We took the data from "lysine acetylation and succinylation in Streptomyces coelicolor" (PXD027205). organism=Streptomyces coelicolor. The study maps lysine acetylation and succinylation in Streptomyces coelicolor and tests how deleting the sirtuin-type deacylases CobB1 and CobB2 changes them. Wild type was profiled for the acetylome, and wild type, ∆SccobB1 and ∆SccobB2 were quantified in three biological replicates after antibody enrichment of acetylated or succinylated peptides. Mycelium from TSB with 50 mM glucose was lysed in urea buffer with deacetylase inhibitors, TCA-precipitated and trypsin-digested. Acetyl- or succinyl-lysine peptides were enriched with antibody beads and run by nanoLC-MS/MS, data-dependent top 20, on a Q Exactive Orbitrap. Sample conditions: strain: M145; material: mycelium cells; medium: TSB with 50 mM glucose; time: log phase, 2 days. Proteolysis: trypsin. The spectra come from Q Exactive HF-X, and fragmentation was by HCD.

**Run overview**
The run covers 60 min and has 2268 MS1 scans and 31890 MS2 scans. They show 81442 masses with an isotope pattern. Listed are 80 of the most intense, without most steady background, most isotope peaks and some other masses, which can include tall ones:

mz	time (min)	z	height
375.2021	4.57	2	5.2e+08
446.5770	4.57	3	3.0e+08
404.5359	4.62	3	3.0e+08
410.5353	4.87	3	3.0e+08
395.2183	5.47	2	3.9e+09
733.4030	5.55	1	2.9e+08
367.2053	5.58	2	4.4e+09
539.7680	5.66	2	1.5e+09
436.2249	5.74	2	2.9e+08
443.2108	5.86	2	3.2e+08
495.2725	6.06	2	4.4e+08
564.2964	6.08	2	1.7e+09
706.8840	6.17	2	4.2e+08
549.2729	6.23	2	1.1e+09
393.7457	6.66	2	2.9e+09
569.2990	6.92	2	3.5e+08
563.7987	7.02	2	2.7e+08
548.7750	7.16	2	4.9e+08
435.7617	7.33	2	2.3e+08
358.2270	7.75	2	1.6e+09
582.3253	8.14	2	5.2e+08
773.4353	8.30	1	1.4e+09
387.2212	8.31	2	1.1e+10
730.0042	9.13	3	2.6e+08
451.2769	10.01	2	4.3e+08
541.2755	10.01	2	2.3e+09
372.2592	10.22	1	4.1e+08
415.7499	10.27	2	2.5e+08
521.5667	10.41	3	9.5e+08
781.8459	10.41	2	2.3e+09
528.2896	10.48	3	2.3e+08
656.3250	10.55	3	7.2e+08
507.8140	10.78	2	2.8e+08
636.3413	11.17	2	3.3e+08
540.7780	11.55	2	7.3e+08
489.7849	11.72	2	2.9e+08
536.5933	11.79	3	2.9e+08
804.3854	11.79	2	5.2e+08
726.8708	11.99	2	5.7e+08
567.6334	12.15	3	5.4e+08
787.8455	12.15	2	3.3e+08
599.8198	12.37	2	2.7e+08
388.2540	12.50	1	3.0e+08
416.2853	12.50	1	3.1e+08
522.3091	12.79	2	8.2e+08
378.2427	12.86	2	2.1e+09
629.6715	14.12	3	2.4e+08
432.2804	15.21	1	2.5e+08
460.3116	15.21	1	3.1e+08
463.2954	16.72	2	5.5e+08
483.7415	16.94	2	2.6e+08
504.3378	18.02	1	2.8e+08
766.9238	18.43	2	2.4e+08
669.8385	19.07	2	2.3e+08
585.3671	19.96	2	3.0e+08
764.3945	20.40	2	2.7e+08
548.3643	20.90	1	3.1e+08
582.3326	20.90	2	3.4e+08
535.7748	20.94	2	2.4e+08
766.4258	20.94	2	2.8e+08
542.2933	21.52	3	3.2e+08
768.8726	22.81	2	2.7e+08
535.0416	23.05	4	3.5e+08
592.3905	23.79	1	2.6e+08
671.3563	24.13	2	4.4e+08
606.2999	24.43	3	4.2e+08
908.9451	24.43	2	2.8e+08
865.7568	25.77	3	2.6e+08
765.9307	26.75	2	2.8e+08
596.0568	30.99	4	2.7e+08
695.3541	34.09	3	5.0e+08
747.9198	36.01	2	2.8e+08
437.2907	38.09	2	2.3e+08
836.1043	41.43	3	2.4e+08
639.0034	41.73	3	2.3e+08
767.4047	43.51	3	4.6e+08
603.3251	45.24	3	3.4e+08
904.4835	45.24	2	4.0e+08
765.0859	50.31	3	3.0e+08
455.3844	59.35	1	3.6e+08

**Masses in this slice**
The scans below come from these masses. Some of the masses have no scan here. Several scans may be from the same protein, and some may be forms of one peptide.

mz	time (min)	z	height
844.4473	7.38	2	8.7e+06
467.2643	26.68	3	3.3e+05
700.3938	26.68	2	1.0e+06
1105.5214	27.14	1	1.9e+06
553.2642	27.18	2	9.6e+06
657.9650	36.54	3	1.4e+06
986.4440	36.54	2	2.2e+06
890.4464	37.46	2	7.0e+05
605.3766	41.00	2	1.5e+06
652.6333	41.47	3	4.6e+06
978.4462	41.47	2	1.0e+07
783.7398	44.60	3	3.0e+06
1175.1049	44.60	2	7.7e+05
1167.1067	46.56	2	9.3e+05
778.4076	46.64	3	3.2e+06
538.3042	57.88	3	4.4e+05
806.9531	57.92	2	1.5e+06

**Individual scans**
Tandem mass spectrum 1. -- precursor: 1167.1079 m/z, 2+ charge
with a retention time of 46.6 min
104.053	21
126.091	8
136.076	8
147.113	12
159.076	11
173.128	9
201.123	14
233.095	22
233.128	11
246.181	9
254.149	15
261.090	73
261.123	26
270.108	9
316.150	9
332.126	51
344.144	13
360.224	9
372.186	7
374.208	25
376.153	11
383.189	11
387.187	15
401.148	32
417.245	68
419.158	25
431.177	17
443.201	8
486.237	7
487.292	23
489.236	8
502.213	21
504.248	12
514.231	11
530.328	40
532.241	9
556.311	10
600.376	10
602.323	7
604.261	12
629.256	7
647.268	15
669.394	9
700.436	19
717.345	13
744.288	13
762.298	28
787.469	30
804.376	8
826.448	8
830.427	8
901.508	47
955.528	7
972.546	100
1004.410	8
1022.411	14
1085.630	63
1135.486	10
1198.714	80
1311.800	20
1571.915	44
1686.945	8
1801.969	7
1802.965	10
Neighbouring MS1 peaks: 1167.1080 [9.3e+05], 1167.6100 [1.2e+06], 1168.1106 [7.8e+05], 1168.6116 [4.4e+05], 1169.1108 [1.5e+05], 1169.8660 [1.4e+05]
Fragment ions: 147.113 y1 +K, 246.181 y2 +V, 360.224 y3 +N, 417.245 y4 +G, 530.328 y5 +I, 700.436 y6 +K(+42.01), 787.469 y7 +S, 901.508 y8 +N, 972.546 y9 +A, 1085.630 y10 +I, 1198.714 y11 +L, 1311.800 y12 +I, 1571.915 y14 +PY, 1686.945 y15 +D, 1801.969 y16 +D, 261.090 b2 +ME, 332.126 b3 +A, 419.158 b4 +S, 532.241 b5 +L, 647.268 b6 +D, 762.298 b7 +D, 1022.411 b9 +PY, 1135.486 b10 +I, 955.528 y9-NH3, 401.148 b4-H2O, 514.231 b5-H2O, 629.256 b6-H2O, 744.288 b7-H2O, 1004.410 b9-H2O, 233.095 a2, 504.248 a5, 159.076 internal AS, 173.128 internal SL-CO, 201.123 internal SL, 233.128 internal PY-CO, 261.123 internal PY, 316.150 internal SLD, 344.144 internal LDD, 372.186 internal NSK(+42.01), 374.208 internal PYI, 387.187 internal ASLD, 431.177 internal SLDD, 487.292 internal PYIL, 489.236 internal DPYI, 600.376 internal PYILI, 104.053 imm(M), 126.091 imm(K(ac)-NH3), 136.076 imm(Y), 1802.965 y16 isotope
Best match: MEASLDDPYILIANSK(+42.01)IGNVK
Confidence: very high
Source protein: Chaperonin GroEL 2 (groEL2, Q9KXU5)

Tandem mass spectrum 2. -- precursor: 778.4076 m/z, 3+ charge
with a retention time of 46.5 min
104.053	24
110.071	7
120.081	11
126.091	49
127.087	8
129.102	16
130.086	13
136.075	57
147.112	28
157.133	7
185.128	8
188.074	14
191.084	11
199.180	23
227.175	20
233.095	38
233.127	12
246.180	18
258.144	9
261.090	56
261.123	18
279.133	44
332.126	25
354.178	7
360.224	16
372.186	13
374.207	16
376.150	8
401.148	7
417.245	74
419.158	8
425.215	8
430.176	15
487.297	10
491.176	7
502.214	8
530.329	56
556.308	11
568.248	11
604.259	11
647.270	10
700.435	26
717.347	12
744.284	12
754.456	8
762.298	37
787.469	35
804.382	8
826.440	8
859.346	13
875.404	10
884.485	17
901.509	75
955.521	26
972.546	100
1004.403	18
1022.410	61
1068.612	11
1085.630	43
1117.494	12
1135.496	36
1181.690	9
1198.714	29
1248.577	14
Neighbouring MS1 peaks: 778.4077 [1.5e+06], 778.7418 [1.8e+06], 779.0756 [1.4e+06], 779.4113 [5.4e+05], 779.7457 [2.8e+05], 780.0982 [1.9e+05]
The same neutral mass as scan 1, at another charge and at about the same time. Recurring here: scan 1's y4, y5, y6, y7, y8, y9, y10 and y11.
Fragment ions: 147.112 y1 +K, 246.180 y2 +V, 360.224 y3 +N, 417.245 y4 +G, 530.329 y5 +I, 700.435 y6 +K(+42.01), 787.469 y7 +S, 901.509 y8 +N, 972.546 y9 +A, 1085.630 y10 +I, 1198.714 y11 +L, 261.090 b2 +ME, 332.126 b3 +A, 419.158 b4 +S, 647.270 b6 +LD, 762.298 b7 +D, 859.346 b8 +P, 1022.410 b9 +Y, 1135.496 b10 +I, 1248.577 b11 +L, 129.102 y1-H2O, 130.086 y1-NH3, 884.485 y8-NH3, 955.521 y9-NH3, 1068.612 y10-NH3, 1181.690 y11-NH3, 401.148 b4-H2O, 744.284 b7-H2O, 1004.403 b9-H2O, 1117.494 b10-H2O, 233.095 a2, 157.133 internal IA-CO, 185.128 internal IA, 199.180 internal IL-CO, 227.175 internal IL, 233.127 internal PY-CO, 258.144 internal SK(+42.01), 261.123 internal PY, 354.178 internal NSK(+42.01)-H2O, 372.186 internal NSK(+42.01), 374.207 internal PYI, 376.150 internal DPY, 491.176 internal DDPY, 104.053 imm(M), 126.091 imm(K(ac)-NH3), 136.075 imm(Y)
Best match: MEASLDDPYILIANSK(+42.01)IGNVK
Confidence: very high
Source protein: Chaperonin GroEL 2 (groEL2, Q9KXU5)

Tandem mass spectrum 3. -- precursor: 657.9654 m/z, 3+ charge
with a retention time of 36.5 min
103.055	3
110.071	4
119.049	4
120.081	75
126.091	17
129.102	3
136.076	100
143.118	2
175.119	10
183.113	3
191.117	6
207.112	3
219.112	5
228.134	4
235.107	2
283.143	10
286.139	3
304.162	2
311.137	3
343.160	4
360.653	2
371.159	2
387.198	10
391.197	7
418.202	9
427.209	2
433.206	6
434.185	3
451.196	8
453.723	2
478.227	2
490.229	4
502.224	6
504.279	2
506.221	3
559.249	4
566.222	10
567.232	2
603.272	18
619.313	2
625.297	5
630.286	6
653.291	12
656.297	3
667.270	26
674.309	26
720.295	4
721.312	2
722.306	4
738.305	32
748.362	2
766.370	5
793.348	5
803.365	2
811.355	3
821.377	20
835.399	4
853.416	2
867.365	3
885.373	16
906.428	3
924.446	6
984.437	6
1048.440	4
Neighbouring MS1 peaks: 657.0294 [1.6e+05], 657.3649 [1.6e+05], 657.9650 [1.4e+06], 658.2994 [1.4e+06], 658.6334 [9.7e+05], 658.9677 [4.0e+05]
Fragment ions: 175.119 y1 +R, 304.162 y2 +E, 451.196 y3 +M(+15.99), 566.222 y4 +D, 667.270 y5 +T, 738.305 y6 +A, 885.373 y7 +F, 1048.440 y8 +Y, 433.206 b3 +FDK(+42.01), 490.229 b4 +G, 653.291 b5 +Y, 766.370 b6 +I, 853.416 b7 +S, 427.209 b7++, 924.446 b8 +A, 387.198 y3-CH4SO, 502.224 y4-CH4SO, 603.272 y5-CH4SO, 674.309 y6-CH4SO, 720.295 y6-H2O, 360.653 y6-H2O++, 821.377 y7-CH4SO, 867.365 y7-H2O, 434.185 y7-H2O++, 984.437 y8-CH4SO, 748.362 b6-H2O, 835.399 b7-H2O, 418.202 b7-H2O++, 906.428 b8-H2O, 453.723 b8-H2O++, 235.107 a2, 625.297 a5, 191.117 internal FA-CO, 219.112 internal FA, 228.134 internal K(+42.01)G, 283.143 internal YF-CO, 286.139 internal DK(+42.01), 311.137 internal YF, 343.160 internal DK(+42.01)G, 391.197 internal K(+42.01)GY, 504.279 internal K(+42.01)GYI, 506.221 internal DK(+42.01)GY, 120.081 imm(F), 126.091 imm(K(ac)-NH3), 136.076 imm(Y), 143.118 imm(K(ac))
Best match: FDK(+42.01)GYISAYFATDM(+15.99)ER
Confidence: high
Source protein: Chaperonin GroEL 2 (groEL2, Q9KXU5)

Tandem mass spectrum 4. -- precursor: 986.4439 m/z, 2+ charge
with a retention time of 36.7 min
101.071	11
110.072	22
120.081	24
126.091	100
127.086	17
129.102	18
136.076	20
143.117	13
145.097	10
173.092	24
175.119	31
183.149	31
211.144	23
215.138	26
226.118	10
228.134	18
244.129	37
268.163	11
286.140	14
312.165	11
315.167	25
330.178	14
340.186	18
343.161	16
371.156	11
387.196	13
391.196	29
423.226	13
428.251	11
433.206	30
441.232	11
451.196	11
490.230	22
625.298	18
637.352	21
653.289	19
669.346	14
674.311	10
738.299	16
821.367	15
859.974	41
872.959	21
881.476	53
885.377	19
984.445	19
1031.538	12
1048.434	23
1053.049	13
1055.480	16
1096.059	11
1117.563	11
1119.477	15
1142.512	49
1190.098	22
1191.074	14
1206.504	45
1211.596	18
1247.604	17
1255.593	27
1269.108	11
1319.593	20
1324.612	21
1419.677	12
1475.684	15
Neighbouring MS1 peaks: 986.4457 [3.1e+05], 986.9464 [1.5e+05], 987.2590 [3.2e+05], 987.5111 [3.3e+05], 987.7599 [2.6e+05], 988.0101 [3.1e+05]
The same neutral mass as scan 3, in a different charge state and at about the same time. Shared peaks include that scan's b3, b4, b5, y1, y3, y6, y7 and y8.
Fragment ions: 175.119 y1 +R, 451.196 y3 +M(+15.99)E, 738.299 y6 +ATD, 885.377 y7 +F, 1048.434 y8 +Y, 1119.477 y9 +A, 1206.504 y10 +S, 1319.593 y11 +I, 433.206 b3 +FDK(+42.01), 490.230 b4 +G, 653.289 b5 +Y, 387.196 y3-CH4SO, 674.311 y6-CH4SO, 984.445 y8-CH4SO, 1055.480 y9-CH4SO, 1142.512 y10-CH4SO, 1255.593 y11-CH4SO, 1475.684 y13-CH4SO, 625.298 a5, 343.161 internal DK(+42.01)G, 391.196 internal K(+42.01)GY, 120.081 imm(F), 126.091 imm(K(ac)-NH3), 136.076 imm(Y), 143.117 imm(K(ac))
Best match: FDK(+42.01)GYISAYFATDM(+15.99)ER
Confidence: very high
Source protein: Chaperonin GroEL 2 (groEL2, Q9KXU5)

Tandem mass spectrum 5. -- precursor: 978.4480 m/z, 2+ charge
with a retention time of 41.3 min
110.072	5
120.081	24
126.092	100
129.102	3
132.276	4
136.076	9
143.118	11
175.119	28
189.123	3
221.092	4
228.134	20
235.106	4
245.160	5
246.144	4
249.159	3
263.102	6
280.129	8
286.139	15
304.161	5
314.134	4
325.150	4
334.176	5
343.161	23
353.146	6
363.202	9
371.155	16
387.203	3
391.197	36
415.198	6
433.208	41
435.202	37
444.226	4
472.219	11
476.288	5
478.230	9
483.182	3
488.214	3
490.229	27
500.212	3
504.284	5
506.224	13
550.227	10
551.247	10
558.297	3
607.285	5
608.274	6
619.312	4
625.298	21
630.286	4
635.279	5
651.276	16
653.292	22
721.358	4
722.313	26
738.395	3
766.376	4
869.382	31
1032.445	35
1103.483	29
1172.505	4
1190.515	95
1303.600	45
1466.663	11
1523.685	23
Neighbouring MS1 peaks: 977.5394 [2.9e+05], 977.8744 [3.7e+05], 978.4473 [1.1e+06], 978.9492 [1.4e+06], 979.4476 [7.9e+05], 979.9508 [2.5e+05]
Compared with scan 4, the neutral mass is about 15.99 Da lighter. The peaks in common include that scan's b3, b4, b5 and y1. Shifted by that mass: scan 4's y3 to 435.202, y6 to 722.313, y7 to 869.382, y8 to 1032.445, y9 to 1103.483.
Fragment ions: 175.119 y1 +R, 304.161 y2 +E, 435.202 y3 +M, 550.227 y4 +D, 651.276 y5 +T, 722.313 y6 +A, 869.382 y7 +F, 1032.445 y8 +Y, 1103.483 y9 +A, 1190.515 y10 +S, 1303.600 y11 +I, 1466.663 y12 +Y, 1523.685 y13 +G, 263.102 b2 +FD, 433.208 b3 +K(+42.01), 490.229 b4 +G, 653.292 b5 +Y, 766.376 b6 +I, 1172.505 y10-H2O, 415.198 b3-H2O, 472.219 b4-H2O, 635.279 b5-H2O, 235.106 a2, 625.298 a5, 221.092 internal GY, 228.134 internal K(+42.01)G, 286.139 internal DK(+42.01), 334.176 internal GYI, 343.161 internal DK(+42.01)G, 391.197 internal K(+42.01)GY, 504.284 internal K(+42.01)GYI, 506.224 internal DK(+42.01)GY, 120.081 imm(F), 126.092 imm(K(ac)-NH3), 136.076 imm(Y), 143.118 imm(K(ac))
Best match: FDK(+42.01)GYISAYFATDMER
Confidence: very high
Source protein: Chaperonin GroEL 2 (groEL2, Q9KXU5)

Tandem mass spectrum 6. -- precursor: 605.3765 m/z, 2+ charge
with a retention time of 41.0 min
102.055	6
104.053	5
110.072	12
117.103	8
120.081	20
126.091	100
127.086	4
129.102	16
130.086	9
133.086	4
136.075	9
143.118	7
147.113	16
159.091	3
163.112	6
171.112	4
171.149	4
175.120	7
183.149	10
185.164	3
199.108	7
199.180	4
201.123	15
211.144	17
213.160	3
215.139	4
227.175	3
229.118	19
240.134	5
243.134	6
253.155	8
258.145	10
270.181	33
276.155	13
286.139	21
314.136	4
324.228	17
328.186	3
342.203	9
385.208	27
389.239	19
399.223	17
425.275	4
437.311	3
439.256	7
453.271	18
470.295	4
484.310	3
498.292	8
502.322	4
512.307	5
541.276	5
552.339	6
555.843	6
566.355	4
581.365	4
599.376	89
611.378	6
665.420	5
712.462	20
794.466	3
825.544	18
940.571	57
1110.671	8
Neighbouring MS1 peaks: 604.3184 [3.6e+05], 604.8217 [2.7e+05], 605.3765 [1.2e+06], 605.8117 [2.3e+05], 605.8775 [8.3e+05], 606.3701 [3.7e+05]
Fragment ions: 147.113 y1 +K, 276.155 y2 +E, 389.239 y3 +L, 502.322 y4 +L, 599.376 y5 +P, 712.462 y6 +L, 825.544 y7 +L, 940.571 y8 +D, 1110.671 y9 +K(+42.01), 555.843 y9++, 270.181 b2 +VK(+42.01), 385.208 b3 +D, 498.292 b4 +L, 611.378 b5 +L, 129.102 y1-H2O, 130.086 y1-NH3, 258.145 y2-H2O, 484.310 y4-H2O, 581.365 y5-H2O, 253.155 b2-NH3, 470.295 a4, 183.149 internal LP-CO, 199.180 internal LL-CO, 201.123 internal DL-CO, 211.144 internal LP, 215.139 internal LE-CO, 227.175 internal LL, 229.118 internal DL, 243.134 internal LE, 286.139 internal K(+42.01)D, 324.228 internal LLP, 342.203 internal DLL, 399.223 internal K(+42.01)DL, 437.311 internal LLPL, 439.256 internal DLLP, 453.271 internal PLLE, 512.307 internal K(+42.01)DLL, 102.055 imm(E), 126.091 imm(K(ac)-NH3), 143.118 imm(K(ac))
Best match: VK(+42.01)DLLPLLEK
Confidence: very high
Source protein: Chaperonin GroEL 2 (groEL2, Q9KXU5)

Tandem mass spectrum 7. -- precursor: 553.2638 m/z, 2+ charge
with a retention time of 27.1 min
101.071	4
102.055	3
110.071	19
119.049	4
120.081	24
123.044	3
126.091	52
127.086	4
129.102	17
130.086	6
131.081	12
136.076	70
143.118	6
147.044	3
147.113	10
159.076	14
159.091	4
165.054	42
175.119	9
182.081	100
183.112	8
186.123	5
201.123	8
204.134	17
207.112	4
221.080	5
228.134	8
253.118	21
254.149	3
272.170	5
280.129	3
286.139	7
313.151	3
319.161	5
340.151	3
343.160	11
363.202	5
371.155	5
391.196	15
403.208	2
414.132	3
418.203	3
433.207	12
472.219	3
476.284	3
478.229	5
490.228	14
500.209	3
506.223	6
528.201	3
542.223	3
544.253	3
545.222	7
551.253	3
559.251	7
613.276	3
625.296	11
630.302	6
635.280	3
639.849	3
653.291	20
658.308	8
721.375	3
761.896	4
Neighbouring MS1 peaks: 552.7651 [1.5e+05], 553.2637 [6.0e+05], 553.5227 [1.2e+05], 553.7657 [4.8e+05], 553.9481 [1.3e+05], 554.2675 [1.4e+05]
Relative to scan 5, this peptide measures about 850.37 Da lighter. The peaks in common include scan 5's b3, b4 and b5. Shifted by that mass: that scan's y8 to 182.081 (y1 here), y9 to 253.118 (y2 here), y10 to 340.151 (y3 here).
Fragment ions: 182.081 y1 +Y, 253.118 y2 +A, 340.151 y3 +S, 433.207 b3 +FDK(+42.01), 490.228 b4 +G, 653.291 b5 +Y, 472.219 b4-H2O, 635.280 b5-H2O, 418.203 b7-H2O++, 625.296 a5, 544.253 parent-H2O++, 131.081 internal SA-CO, 159.076 internal SA, 183.112 internal IS-H2O, 201.123 internal IS, 228.134 internal K(+42.01)G, 286.139 internal DK(+42.01), 343.160 internal DK(+42.01)G, 391.196 internal K(+42.01)GY, 506.223 internal DK(+42.01)GY, 120.081 imm(F), 126.091 imm(K(ac)-NH3), 136.076 imm(Y), 143.118 imm(K(ac))
Best match: FDK(+42.01)GYISAY
Confidence: very high
Source protein: Chaperonin GroEL 2 (groEL2, Q9KXU5)

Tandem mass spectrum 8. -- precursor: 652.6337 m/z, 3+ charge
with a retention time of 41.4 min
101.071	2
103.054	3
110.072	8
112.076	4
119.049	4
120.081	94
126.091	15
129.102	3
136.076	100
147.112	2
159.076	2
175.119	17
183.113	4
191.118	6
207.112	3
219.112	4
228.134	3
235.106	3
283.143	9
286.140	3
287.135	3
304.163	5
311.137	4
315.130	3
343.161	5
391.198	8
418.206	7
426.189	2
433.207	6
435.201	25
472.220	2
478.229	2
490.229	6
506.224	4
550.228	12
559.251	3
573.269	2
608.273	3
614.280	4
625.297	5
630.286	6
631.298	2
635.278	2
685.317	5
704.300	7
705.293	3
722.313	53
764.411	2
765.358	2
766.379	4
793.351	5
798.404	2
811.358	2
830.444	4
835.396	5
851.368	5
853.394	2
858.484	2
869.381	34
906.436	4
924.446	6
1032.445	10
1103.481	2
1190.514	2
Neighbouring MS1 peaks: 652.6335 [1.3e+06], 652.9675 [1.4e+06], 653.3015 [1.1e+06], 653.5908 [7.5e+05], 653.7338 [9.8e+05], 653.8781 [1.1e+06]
Same neutral mass as scan 5, in a different charge state and at about the same time. Recurring here: scan 5's y2, y3, y4, y6, y7, y8, y9 and y10.
Fragment ions: 175.119 y1 +R, 304.163 y2 +E, 435.201 y3 +M, 550.228 y4 +D, 722.313 y6 +AT, 869.381 y7 +F, 1032.445 y8 +Y, 1103.481 y9 +A, 1190.514 y10 +S, 433.207 b3 +FDK(+42.01), 490.229 b4 +G, 766.379 b6 +YI, 924.446 b8 +SA, 287.135 y2-NH3, 704.300 y6-H2O, 705.293 y6-NH3, 851.368 y7-H2O, 426.189 y7-H2O++, 472.220 b4-H2O, 635.278 b5-H2O, 835.396 b7-H2O, 418.206 b7-H2O++, 906.436 b8-H2O, 235.106 a2, 159.076 internal SA, 191.118 internal FA-CO, 219.112 internal FA, 228.134 internal K(+42.01)G, 283.143 internal YF-CO, 286.140 internal DK(+42.01), 311.137 internal YF, 343.161 internal DK(+42.01)G, 391.198 internal K(+42.01)GY, 506.224 internal DK(+42.01)GY, 120.081 imm(F), 126.091 imm(K(ac)-NH3), 136.076 imm(Y)
Best match: FDK(+42.01)GYISAYFATDMER
Confidence: very high
Source protein: Chaperonin GroEL 2 (groEL2, Q9KXU5)

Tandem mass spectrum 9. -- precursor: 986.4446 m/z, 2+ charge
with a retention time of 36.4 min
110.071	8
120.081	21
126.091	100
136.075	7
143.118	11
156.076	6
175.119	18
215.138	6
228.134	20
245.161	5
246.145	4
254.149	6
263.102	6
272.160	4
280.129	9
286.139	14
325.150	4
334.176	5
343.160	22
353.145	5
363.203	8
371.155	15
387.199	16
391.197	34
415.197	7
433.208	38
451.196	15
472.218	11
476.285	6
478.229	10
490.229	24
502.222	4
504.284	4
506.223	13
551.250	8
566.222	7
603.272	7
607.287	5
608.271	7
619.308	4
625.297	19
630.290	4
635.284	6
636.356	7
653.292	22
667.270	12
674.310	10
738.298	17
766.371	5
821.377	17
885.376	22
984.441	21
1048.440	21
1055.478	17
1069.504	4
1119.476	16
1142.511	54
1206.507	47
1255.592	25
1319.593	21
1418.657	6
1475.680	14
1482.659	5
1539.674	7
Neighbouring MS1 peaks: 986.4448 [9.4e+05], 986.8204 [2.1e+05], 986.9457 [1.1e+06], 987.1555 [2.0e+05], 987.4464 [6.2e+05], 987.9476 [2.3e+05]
The same neutral mass as scan 3, at another charge and at about the same time. The peaks in common include that scan's b5, b6, y1, y3, y4, y5, y7 and y8.
Fragment ions: 175.119 y1 +R, 451.196 y3 +M(+15.99)E, 566.222 y4 +D, 667.270 y5 +T, 885.376 y7 +FA, 1048.440 y8 +Y, 1119.476 y9 +A, 1206.507 y10 +S, 1319.593 y11 +I, 1482.659 y12 +Y, 1539.674 y13 +G, 263.102 b2 +FD, 433.208 b3 +K(+42.01), 490.229 b4 +G, 653.292 b5 +Y, 766.371 b6 +I, 387.199 y3-CH4SO, 502.222 y4-CH4SO, 603.272 y5-CH4SO, 674.310 y6-CH4SO, 821.377 y7-CH4SO, 984.441 y8-CH4SO, 1055.478 y9-CH4SO, 1142.511 y10-CH4SO, 1255.592 y11-CH4SO, 1418.657 y12-CH4SO, 1475.680 y13-CH4SO, 415.197 b3-H2O, 472.218 b4-H2O, 635.284 b5-H2O, 1069.504 b9-H2O, 625.297 a5, 254.149 internal ISA-H2O, 272.160 internal ISA, 334.176 internal GYI, 343.160 internal DK(+42.01)G, 391.197 internal K(+42.01)GY, 504.284 internal K(+42.01)GYI, 506.223 internal DK(+42.01)GY, 120.081 imm(F), 126.091 imm(K(ac)-NH3), 136.075 imm(Y), 143.118 imm(K(ac))
Best match: FDK(+42.01)GYISAYFATDM(+15.99)ER
Confidence: very high
Source protein: Chaperonin GroEL 2 (groEL2, Q9KXU5)

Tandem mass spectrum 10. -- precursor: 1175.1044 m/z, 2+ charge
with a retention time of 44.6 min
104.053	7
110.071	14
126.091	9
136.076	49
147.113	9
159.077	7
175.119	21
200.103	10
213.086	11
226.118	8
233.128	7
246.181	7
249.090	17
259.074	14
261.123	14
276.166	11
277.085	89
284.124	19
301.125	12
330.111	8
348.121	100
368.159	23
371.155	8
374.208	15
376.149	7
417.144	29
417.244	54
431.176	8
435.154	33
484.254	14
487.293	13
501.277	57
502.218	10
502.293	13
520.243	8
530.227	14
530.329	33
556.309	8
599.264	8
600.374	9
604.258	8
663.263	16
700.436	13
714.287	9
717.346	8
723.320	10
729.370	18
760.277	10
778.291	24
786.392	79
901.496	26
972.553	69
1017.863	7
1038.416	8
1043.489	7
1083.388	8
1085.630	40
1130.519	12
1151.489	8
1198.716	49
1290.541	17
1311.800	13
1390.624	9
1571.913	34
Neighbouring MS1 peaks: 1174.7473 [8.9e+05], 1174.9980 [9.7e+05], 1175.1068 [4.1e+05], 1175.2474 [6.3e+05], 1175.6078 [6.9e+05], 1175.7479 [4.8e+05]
Relative to scan 1, the neutral mass is about 15.99 Da heavier. The peaks in common include that scan's y4, y5, y6, y9, y10, y11, y12 and y14. Moved by the same mass: scan 1's b2 to 277.085, b3 to 348.121, b4 to 435.154, b6 to 663.263, b7 to 778.291.
Fragment ions: 147.113 y1 +K, 246.181 y2 +V, 417.244 y4 +GN, 530.329 y5 +I, 700.436 y6 +K(+42.01), 972.553 y9 +ANS, 1085.630 y10 +I, 1198.716 y11 +L, 1311.800 y12 +I, 1571.913 y14 +PY, 277.085 b2 +M(+15.99)E, 348.121 b3 +A, 435.154 b4 +S, 663.263 b6 +LD, 778.291 b7 +D, 1038.416 b9 +PY, 1151.489 b10 +I, 213.086 b2-CH4SO, 259.074 b2-H2O, 284.124 b3-CH4SO, 330.111 b3-H2O, 371.155 b4-CH4SO, 417.144 b4-H2O, 530.227 b5-H2O, 599.264 b6-CH4SO, 760.277 b7-H2O, 249.090 a2, 159.077 internal AS, 233.128 internal PY-CO, 261.123 internal PY, 374.208 internal PYI, 376.149 internal DPY, 431.176 internal SLDD, 487.293 internal PYIL, 600.374 internal PYILI, 104.053 imm(M), 126.091 imm(K(ac)-NH3), 136.076 imm(Y)
Best match: M(+15.99)EASLDDPYILIANSK(+42.01)IGNVK
Confidence: very high
Source protein: Chaperonin GroEL 2 (groEL2, Q9KXU5)

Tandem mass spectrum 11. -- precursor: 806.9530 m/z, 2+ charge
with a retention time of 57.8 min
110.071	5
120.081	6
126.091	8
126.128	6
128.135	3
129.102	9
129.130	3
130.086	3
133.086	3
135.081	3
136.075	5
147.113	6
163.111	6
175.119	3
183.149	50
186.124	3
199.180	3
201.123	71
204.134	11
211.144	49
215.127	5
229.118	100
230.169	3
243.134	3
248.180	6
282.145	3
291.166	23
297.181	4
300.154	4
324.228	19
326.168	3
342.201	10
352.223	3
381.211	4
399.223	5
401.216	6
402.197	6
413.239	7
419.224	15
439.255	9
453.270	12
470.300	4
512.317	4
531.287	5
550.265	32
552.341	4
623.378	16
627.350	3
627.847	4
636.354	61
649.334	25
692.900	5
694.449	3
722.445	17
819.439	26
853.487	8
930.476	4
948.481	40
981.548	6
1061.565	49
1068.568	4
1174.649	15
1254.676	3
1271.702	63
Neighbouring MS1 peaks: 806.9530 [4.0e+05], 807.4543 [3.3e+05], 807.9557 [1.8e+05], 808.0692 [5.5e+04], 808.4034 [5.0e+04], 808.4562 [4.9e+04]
Fragment ions: 147.113 y1 +K, 204.134 y2 +G, 291.166 y3 +S, 419.224 y4 +Q, 550.265 y5 +M, 649.334 y6 +V, 819.439 y7 +K(+42.01), 948.481 y8 +E, 1061.565 y9 +L, 531.287 y9++, 1174.649 y10 +L, 1271.702 y11 +P, 636.354 y11++, 692.900 y12++ +L, 229.118 b2 +DL, 342.201 b3 +L, 439.255 b4 +P, 552.341 b5 +L, 129.102 y1-H2O, 130.086 y1-NH3, 186.124 y2-H2O, 401.216 y4-H2O, 402.197 y4-NH3, 930.476 y8-H2O, 1254.676 y11-NH3, 627.350 y11-H2O++, 627.847 y11-NH3++, 201.123 a2, 183.149 internal LP-CO, 211.144 internal LP, 243.134 internal LE, 282.145 internal EK(+42.01)-H2O, 300.154 internal EK(+42.01), 324.228 internal LLP, 381.211 internal EK(+42.01)V-H2O, 399.223 internal EK(+42.01)V, 413.239 internal LEK(+42.01), 453.270 internal PLLE, 623.378 internal PLLEK(+42.01), 722.445 internal PLLEK(+42.01)V, 126.091 imm(K(ac)-NH3)
Best match: DLLPLLEK(+42.01)VMQSGK
Confidence: very high
Source protein: Chaperonin GroEL 2 (groEL2, Q9KXU5)

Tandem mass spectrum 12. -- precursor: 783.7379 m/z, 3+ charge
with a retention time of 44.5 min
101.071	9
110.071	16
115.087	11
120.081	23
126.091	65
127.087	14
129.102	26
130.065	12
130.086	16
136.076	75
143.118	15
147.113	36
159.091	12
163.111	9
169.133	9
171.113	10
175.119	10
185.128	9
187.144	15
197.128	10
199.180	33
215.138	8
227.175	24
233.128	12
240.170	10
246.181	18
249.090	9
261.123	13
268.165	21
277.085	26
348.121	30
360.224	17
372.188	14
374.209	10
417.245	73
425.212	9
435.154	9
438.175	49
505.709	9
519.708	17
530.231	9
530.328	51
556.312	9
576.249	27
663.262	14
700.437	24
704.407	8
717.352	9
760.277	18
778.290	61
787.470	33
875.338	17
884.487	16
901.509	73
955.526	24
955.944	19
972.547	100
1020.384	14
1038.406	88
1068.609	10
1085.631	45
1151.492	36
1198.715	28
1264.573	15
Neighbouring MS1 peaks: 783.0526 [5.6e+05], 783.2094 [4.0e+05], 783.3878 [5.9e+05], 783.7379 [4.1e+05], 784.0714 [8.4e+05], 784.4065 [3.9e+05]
The same neutral mass as scan 10, in a different charge state and at about the same time. Recurring here: that scan's y1, y2, y4, y5, y6, y9, y10 and y11.
Fragment ions: 147.113 y1 +K, 246.181 y2 +V, 360.224 y3 +N, 417.245 y4 +G, 530.328 y5 +I, 700.437 y6 +K(+42.01), 787.470 y7 +S, 901.509 y8 +N, 972.547 y9 +A, 1085.631 y10 +I, 1198.715 y11 +L, 277.085 b2 +M(+15.99)E, 348.121 b3 +A, 435.154 b4 +S, 663.262 b6 +LD, 778.290 b7 +D, 875.338 b8 +P, 1038.406 b9 +Y, 1151.492 b10 +I, 1264.573 b11 +L, 129.102 y1-H2O, 130.086 y1-NH3, 884.487 y8-NH3, 955.526 y9-NH3, 1068.609 y10-NH3, 530.231 b5-H2O, 760.277 b7-H2O, 249.090 a2, 171.113 internal IG, 185.128 internal IA, 199.180 internal IL-CO, 227.175 internal IL, 233.128 internal PY-CO, 261.123 internal PY, 372.188 internal NSK(+42.01), 374.209 internal PYI, 126.091 imm(K(ac)-NH3), 136.076 imm(Y), 143.118 imm(K(ac))
Best match: M(+15.99)EASLDDPYILIANSK(+42.01)IGNVK
Confidence: very high
Source protein: Chaperonin GroEL 2 (groEL2, Q9KXU5)

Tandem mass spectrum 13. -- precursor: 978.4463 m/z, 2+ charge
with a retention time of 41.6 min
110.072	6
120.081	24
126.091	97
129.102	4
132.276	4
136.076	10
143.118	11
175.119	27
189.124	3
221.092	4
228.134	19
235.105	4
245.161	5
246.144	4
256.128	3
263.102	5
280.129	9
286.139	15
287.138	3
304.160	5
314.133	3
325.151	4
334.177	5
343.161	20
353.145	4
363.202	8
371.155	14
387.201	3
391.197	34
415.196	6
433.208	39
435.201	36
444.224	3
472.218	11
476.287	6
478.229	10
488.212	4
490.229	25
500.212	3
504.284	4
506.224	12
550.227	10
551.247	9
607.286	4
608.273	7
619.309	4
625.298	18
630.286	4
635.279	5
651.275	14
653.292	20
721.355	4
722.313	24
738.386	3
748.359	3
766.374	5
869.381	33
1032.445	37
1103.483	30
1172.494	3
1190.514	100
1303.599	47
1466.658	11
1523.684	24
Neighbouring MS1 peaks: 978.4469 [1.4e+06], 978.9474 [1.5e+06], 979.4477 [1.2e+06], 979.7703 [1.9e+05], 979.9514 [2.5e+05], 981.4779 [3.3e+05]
Same neutral mass as scan 8, in a different charge state and at about the same time. Recurring here: scan 8's y2, y3, y4, y6, y7, y8, y9 and y10.
Fragment ions: 175.119 y1 +R, 304.160 y2 +E, 435.201 y3 +M, 550.227 y4 +D, 651.275 y5 +T, 722.313 y6 +A, 869.381 y7 +F, 1032.445 y8 +Y, 1103.483 y9 +A, 1190.514 y10 +S, 1303.599 y11 +I, 1466.658 y12 +Y, 1523.684 y13 +G, 263.102 b2 +FD, 433.208 b3 +K(+42.01), 490.229 b4 +G, 653.292 b5 +Y, 766.374 b6 +I, 287.138 y2-NH3, 1172.494 y10-H2O, 415.196 b3-H2O, 472.218 b4-H2O, 635.279 b5-H2O, 748.359 b6-H2O, 235.105 a2, 625.298 a5, 738.386 a6, 221.092 internal GY, 228.134 internal K(+42.01)G, 286.139 internal DK(+42.01), 334.177 internal GYI, 343.161 internal DK(+42.01)G, 391.197 internal K(+42.01)GY, 504.284 internal K(+42.01)GYI, 506.224 internal DK(+42.01)GY, 120.081 imm(F), 126.091 imm(K(ac)-NH3), 136.076 imm(Y), 143.118 imm(K(ac))
Best match: FDK(+42.01)GYISAYFATDMER
Confidence: very high
Source protein: Chaperonin GroEL 2 (groEL2, Q9KXU5)

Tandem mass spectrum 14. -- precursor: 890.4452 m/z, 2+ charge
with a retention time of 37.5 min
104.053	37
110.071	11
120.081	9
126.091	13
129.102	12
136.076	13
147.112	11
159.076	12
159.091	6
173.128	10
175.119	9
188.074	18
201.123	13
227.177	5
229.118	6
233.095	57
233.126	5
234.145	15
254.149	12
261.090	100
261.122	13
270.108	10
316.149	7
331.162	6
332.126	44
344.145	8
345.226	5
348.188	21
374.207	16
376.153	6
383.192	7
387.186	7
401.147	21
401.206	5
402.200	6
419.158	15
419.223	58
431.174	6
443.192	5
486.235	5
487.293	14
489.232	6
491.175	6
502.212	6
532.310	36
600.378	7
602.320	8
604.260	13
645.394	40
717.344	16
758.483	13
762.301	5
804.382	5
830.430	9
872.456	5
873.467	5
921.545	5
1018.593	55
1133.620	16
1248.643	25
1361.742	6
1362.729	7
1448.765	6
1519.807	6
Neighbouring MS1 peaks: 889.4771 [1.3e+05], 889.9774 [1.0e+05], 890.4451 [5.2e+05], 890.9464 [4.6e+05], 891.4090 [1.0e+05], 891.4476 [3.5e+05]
Relative to scan 2, the neutral mass is about 553.33 Da lighter. Shared peaks include that scan's b2, b3, b4, b7 and y1. Shifted by that mass: that scan's y7 to 234.145 (y2 here), y8 to 348.188 (y3 here), y9 to 419.223 (y4 here), y10 to 532.310 (y5 here), y11 to 645.394 (y6 here).
Fragment ions: 147.112 y1 +K, 234.145 y2 +S, 348.188 y3 +N, 419.223 y4 +A, 532.310 y5 +I, 645.394 y6 +L, 758.483 y7 +I, 921.545 y8 +Y, 1018.593 y9 +P, 1133.620 y10 +D, 1248.643 y11 +D, 1361.742 y12 +L, 1448.765 y13 +S, 1519.807 y14 +A, 261.090 b2 +ME, 332.126 b3 +A, 419.158 b4 +S, 762.301 b7 +LDD, 129.102 y1-H2O, 331.162 y3-NH3, 402.200 y4-NH3, 401.147 b4-H2O, 233.095 a2, 159.076 internal AS, 173.128 internal SL-CO, 201.123 internal SL, 227.177 internal IL, 229.118 internal LD, 233.126 internal PY-CO, 261.122 internal PY, 316.149 internal SLD, 344.145 internal LDD, 374.207 internal PYI, 376.153 internal DPY, 387.186 internal ASLD, 401.206 internal EASL, 431.174 internal SLDD, 487.293 internal PYIL, 489.232 internal DPYI, 491.175 internal DDPY, 600.378 internal PYILI, 104.053 imm(M), 136.076 imm(Y)
Best match: MEASLDDPYILIANSK
Confidence: very high
Source protein: Chaperonin GroEL 2 (groEL2, Q9KXU5)

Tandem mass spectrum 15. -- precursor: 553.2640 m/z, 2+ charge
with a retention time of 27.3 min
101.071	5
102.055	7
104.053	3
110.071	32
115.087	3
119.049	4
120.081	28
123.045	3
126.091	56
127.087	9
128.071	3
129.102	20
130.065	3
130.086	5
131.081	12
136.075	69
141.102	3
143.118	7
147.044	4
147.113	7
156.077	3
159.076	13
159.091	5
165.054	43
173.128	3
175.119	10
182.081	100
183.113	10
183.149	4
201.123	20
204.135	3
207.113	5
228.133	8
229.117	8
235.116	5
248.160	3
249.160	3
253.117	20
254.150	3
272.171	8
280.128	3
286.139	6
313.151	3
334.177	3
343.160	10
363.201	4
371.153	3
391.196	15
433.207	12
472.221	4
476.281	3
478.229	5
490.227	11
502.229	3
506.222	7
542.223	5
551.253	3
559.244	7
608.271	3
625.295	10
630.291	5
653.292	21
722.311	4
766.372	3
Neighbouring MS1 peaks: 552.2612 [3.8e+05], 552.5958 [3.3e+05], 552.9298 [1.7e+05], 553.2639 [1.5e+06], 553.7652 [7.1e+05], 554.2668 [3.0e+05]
The same precursor as scan 7 and at about the same time. The peaks in common include that scan's b3, b4, b5, y1 and y2.
Fragment ions: 182.081 y1 +Y, 253.117 y2 +A, 433.207 b3 +FDK(+42.01), 490.227 b4 +G, 653.292 b5 +Y, 766.372 b6 +I, 472.221 b4-H2O, 625.295 a5, 334.177 internal GYI, 343.160 internal DK(+42.01)G, 391.196 internal K(+42.01)GY, 506.222 internal DK(+42.01)GY, 120.081 imm(F), 126.091 imm(K(ac)-NH3), 136.075 imm(Y), 143.118 imm(K(ac))
Best match: FDK(+42.01)GYISAY
Confidence: very high
Source protein: Chaperonin GroEL 2 (groEL2, Q9KXU5)

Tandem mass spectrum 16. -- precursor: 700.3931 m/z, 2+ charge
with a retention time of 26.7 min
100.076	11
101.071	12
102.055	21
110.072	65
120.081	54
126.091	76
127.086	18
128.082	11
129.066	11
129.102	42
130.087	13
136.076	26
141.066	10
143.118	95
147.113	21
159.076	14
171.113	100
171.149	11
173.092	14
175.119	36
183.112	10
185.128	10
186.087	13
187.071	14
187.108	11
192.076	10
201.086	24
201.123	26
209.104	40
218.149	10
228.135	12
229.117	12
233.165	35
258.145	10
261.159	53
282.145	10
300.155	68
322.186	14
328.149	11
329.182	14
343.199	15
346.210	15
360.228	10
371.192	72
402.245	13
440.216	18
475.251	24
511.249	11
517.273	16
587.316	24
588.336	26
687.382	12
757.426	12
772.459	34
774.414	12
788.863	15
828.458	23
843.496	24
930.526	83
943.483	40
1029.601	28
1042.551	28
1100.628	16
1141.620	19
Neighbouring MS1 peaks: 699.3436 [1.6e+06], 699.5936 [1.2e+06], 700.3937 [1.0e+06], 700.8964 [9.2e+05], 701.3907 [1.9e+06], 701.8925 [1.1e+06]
Fragment ions: 147.113 y1 +K, 218.149 y2 +A, 346.210 y3 +Q, 475.251 y4 +E, 588.336 y5 +L, 772.459 y7 +AL, 843.496 y8 +A, 930.526 y9 +S, 1029.601 y10 +V, 1100.628 y11 +A, 171.113 b2 +AV, 300.155 b3 +E, 371.192 b4 +A, 129.102 y1-H2O, 130.087 y1-NH3, 201.123 y2-NH3, 329.182 y3-NH3, 282.145 b3-H2O, 143.118 a2, 343.199 a4, 141.066 internal SA-H2O, 159.076 internal SA, 173.092 internal EA-CO, 185.128 internal AL, 187.108 internal VS, 201.086 internal EA, 229.117 internal VE, 258.145 internal AVS, 101.071 imm(Q), 102.055 imm(E)
Best match: AVEAVSAALLEQAK
Confidence: very high
Source protein: Chaperonin GroEL 2 (groEL2, Q9KXU5)

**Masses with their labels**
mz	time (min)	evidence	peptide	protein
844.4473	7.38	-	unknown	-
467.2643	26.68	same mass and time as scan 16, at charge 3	AVEAVSAALLEQAK	groEL2
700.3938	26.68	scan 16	AVEAVSAALLEQAK	groEL2
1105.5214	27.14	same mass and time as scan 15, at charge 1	FDK(+42.01)GYISAY	groEL2
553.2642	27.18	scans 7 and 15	FDK(+42.01)GYISAY	groEL2
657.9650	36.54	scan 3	FDK(+42.01)GYISAYFATDM(+15.99)ER	groEL2
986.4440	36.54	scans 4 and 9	FDK(+42.01)GYISAYFATDM(+15.99)ER	groEL2
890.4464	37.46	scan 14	MEASLDDPYILIANSK	groEL2
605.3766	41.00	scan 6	VK(+42.01)DLLPLLEK	groEL2
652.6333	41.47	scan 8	FDK(+42.01)GYISAYFATDMER	groEL2
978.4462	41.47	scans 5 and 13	FDK(+42.01)GYISAYFATDMER	groEL2
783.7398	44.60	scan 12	M(+15.99)EASLDDPYILIANSK(+42.01)IGNVK	groEL2
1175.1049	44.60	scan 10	M(+15.99)EASLDDPYILIANSK(+42.01)IGNVK	groEL2
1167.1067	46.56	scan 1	MEASLDDPYILIANSK(+42.01)IGNVK	groEL2
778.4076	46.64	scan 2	MEASLDDPYILIANSK(+42.01)IGNVK	groEL2
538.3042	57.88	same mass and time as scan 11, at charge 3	DLLPLLEK(+42.01)VMQSGK	groEL2
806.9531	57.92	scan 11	DLLPLLEK(+42.01)VMQSGK	groEL2

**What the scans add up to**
- Scans 1, 2, 3, 4, 5, 6, 7, 8, 9, 10, 11, 12, 13, 14, 15 and 16: 7 peptides of Chaperonin GroEL 2 (groEL2, Q9KXU5). These scans cover residues 122-135 and 193-243 of its 541 residues.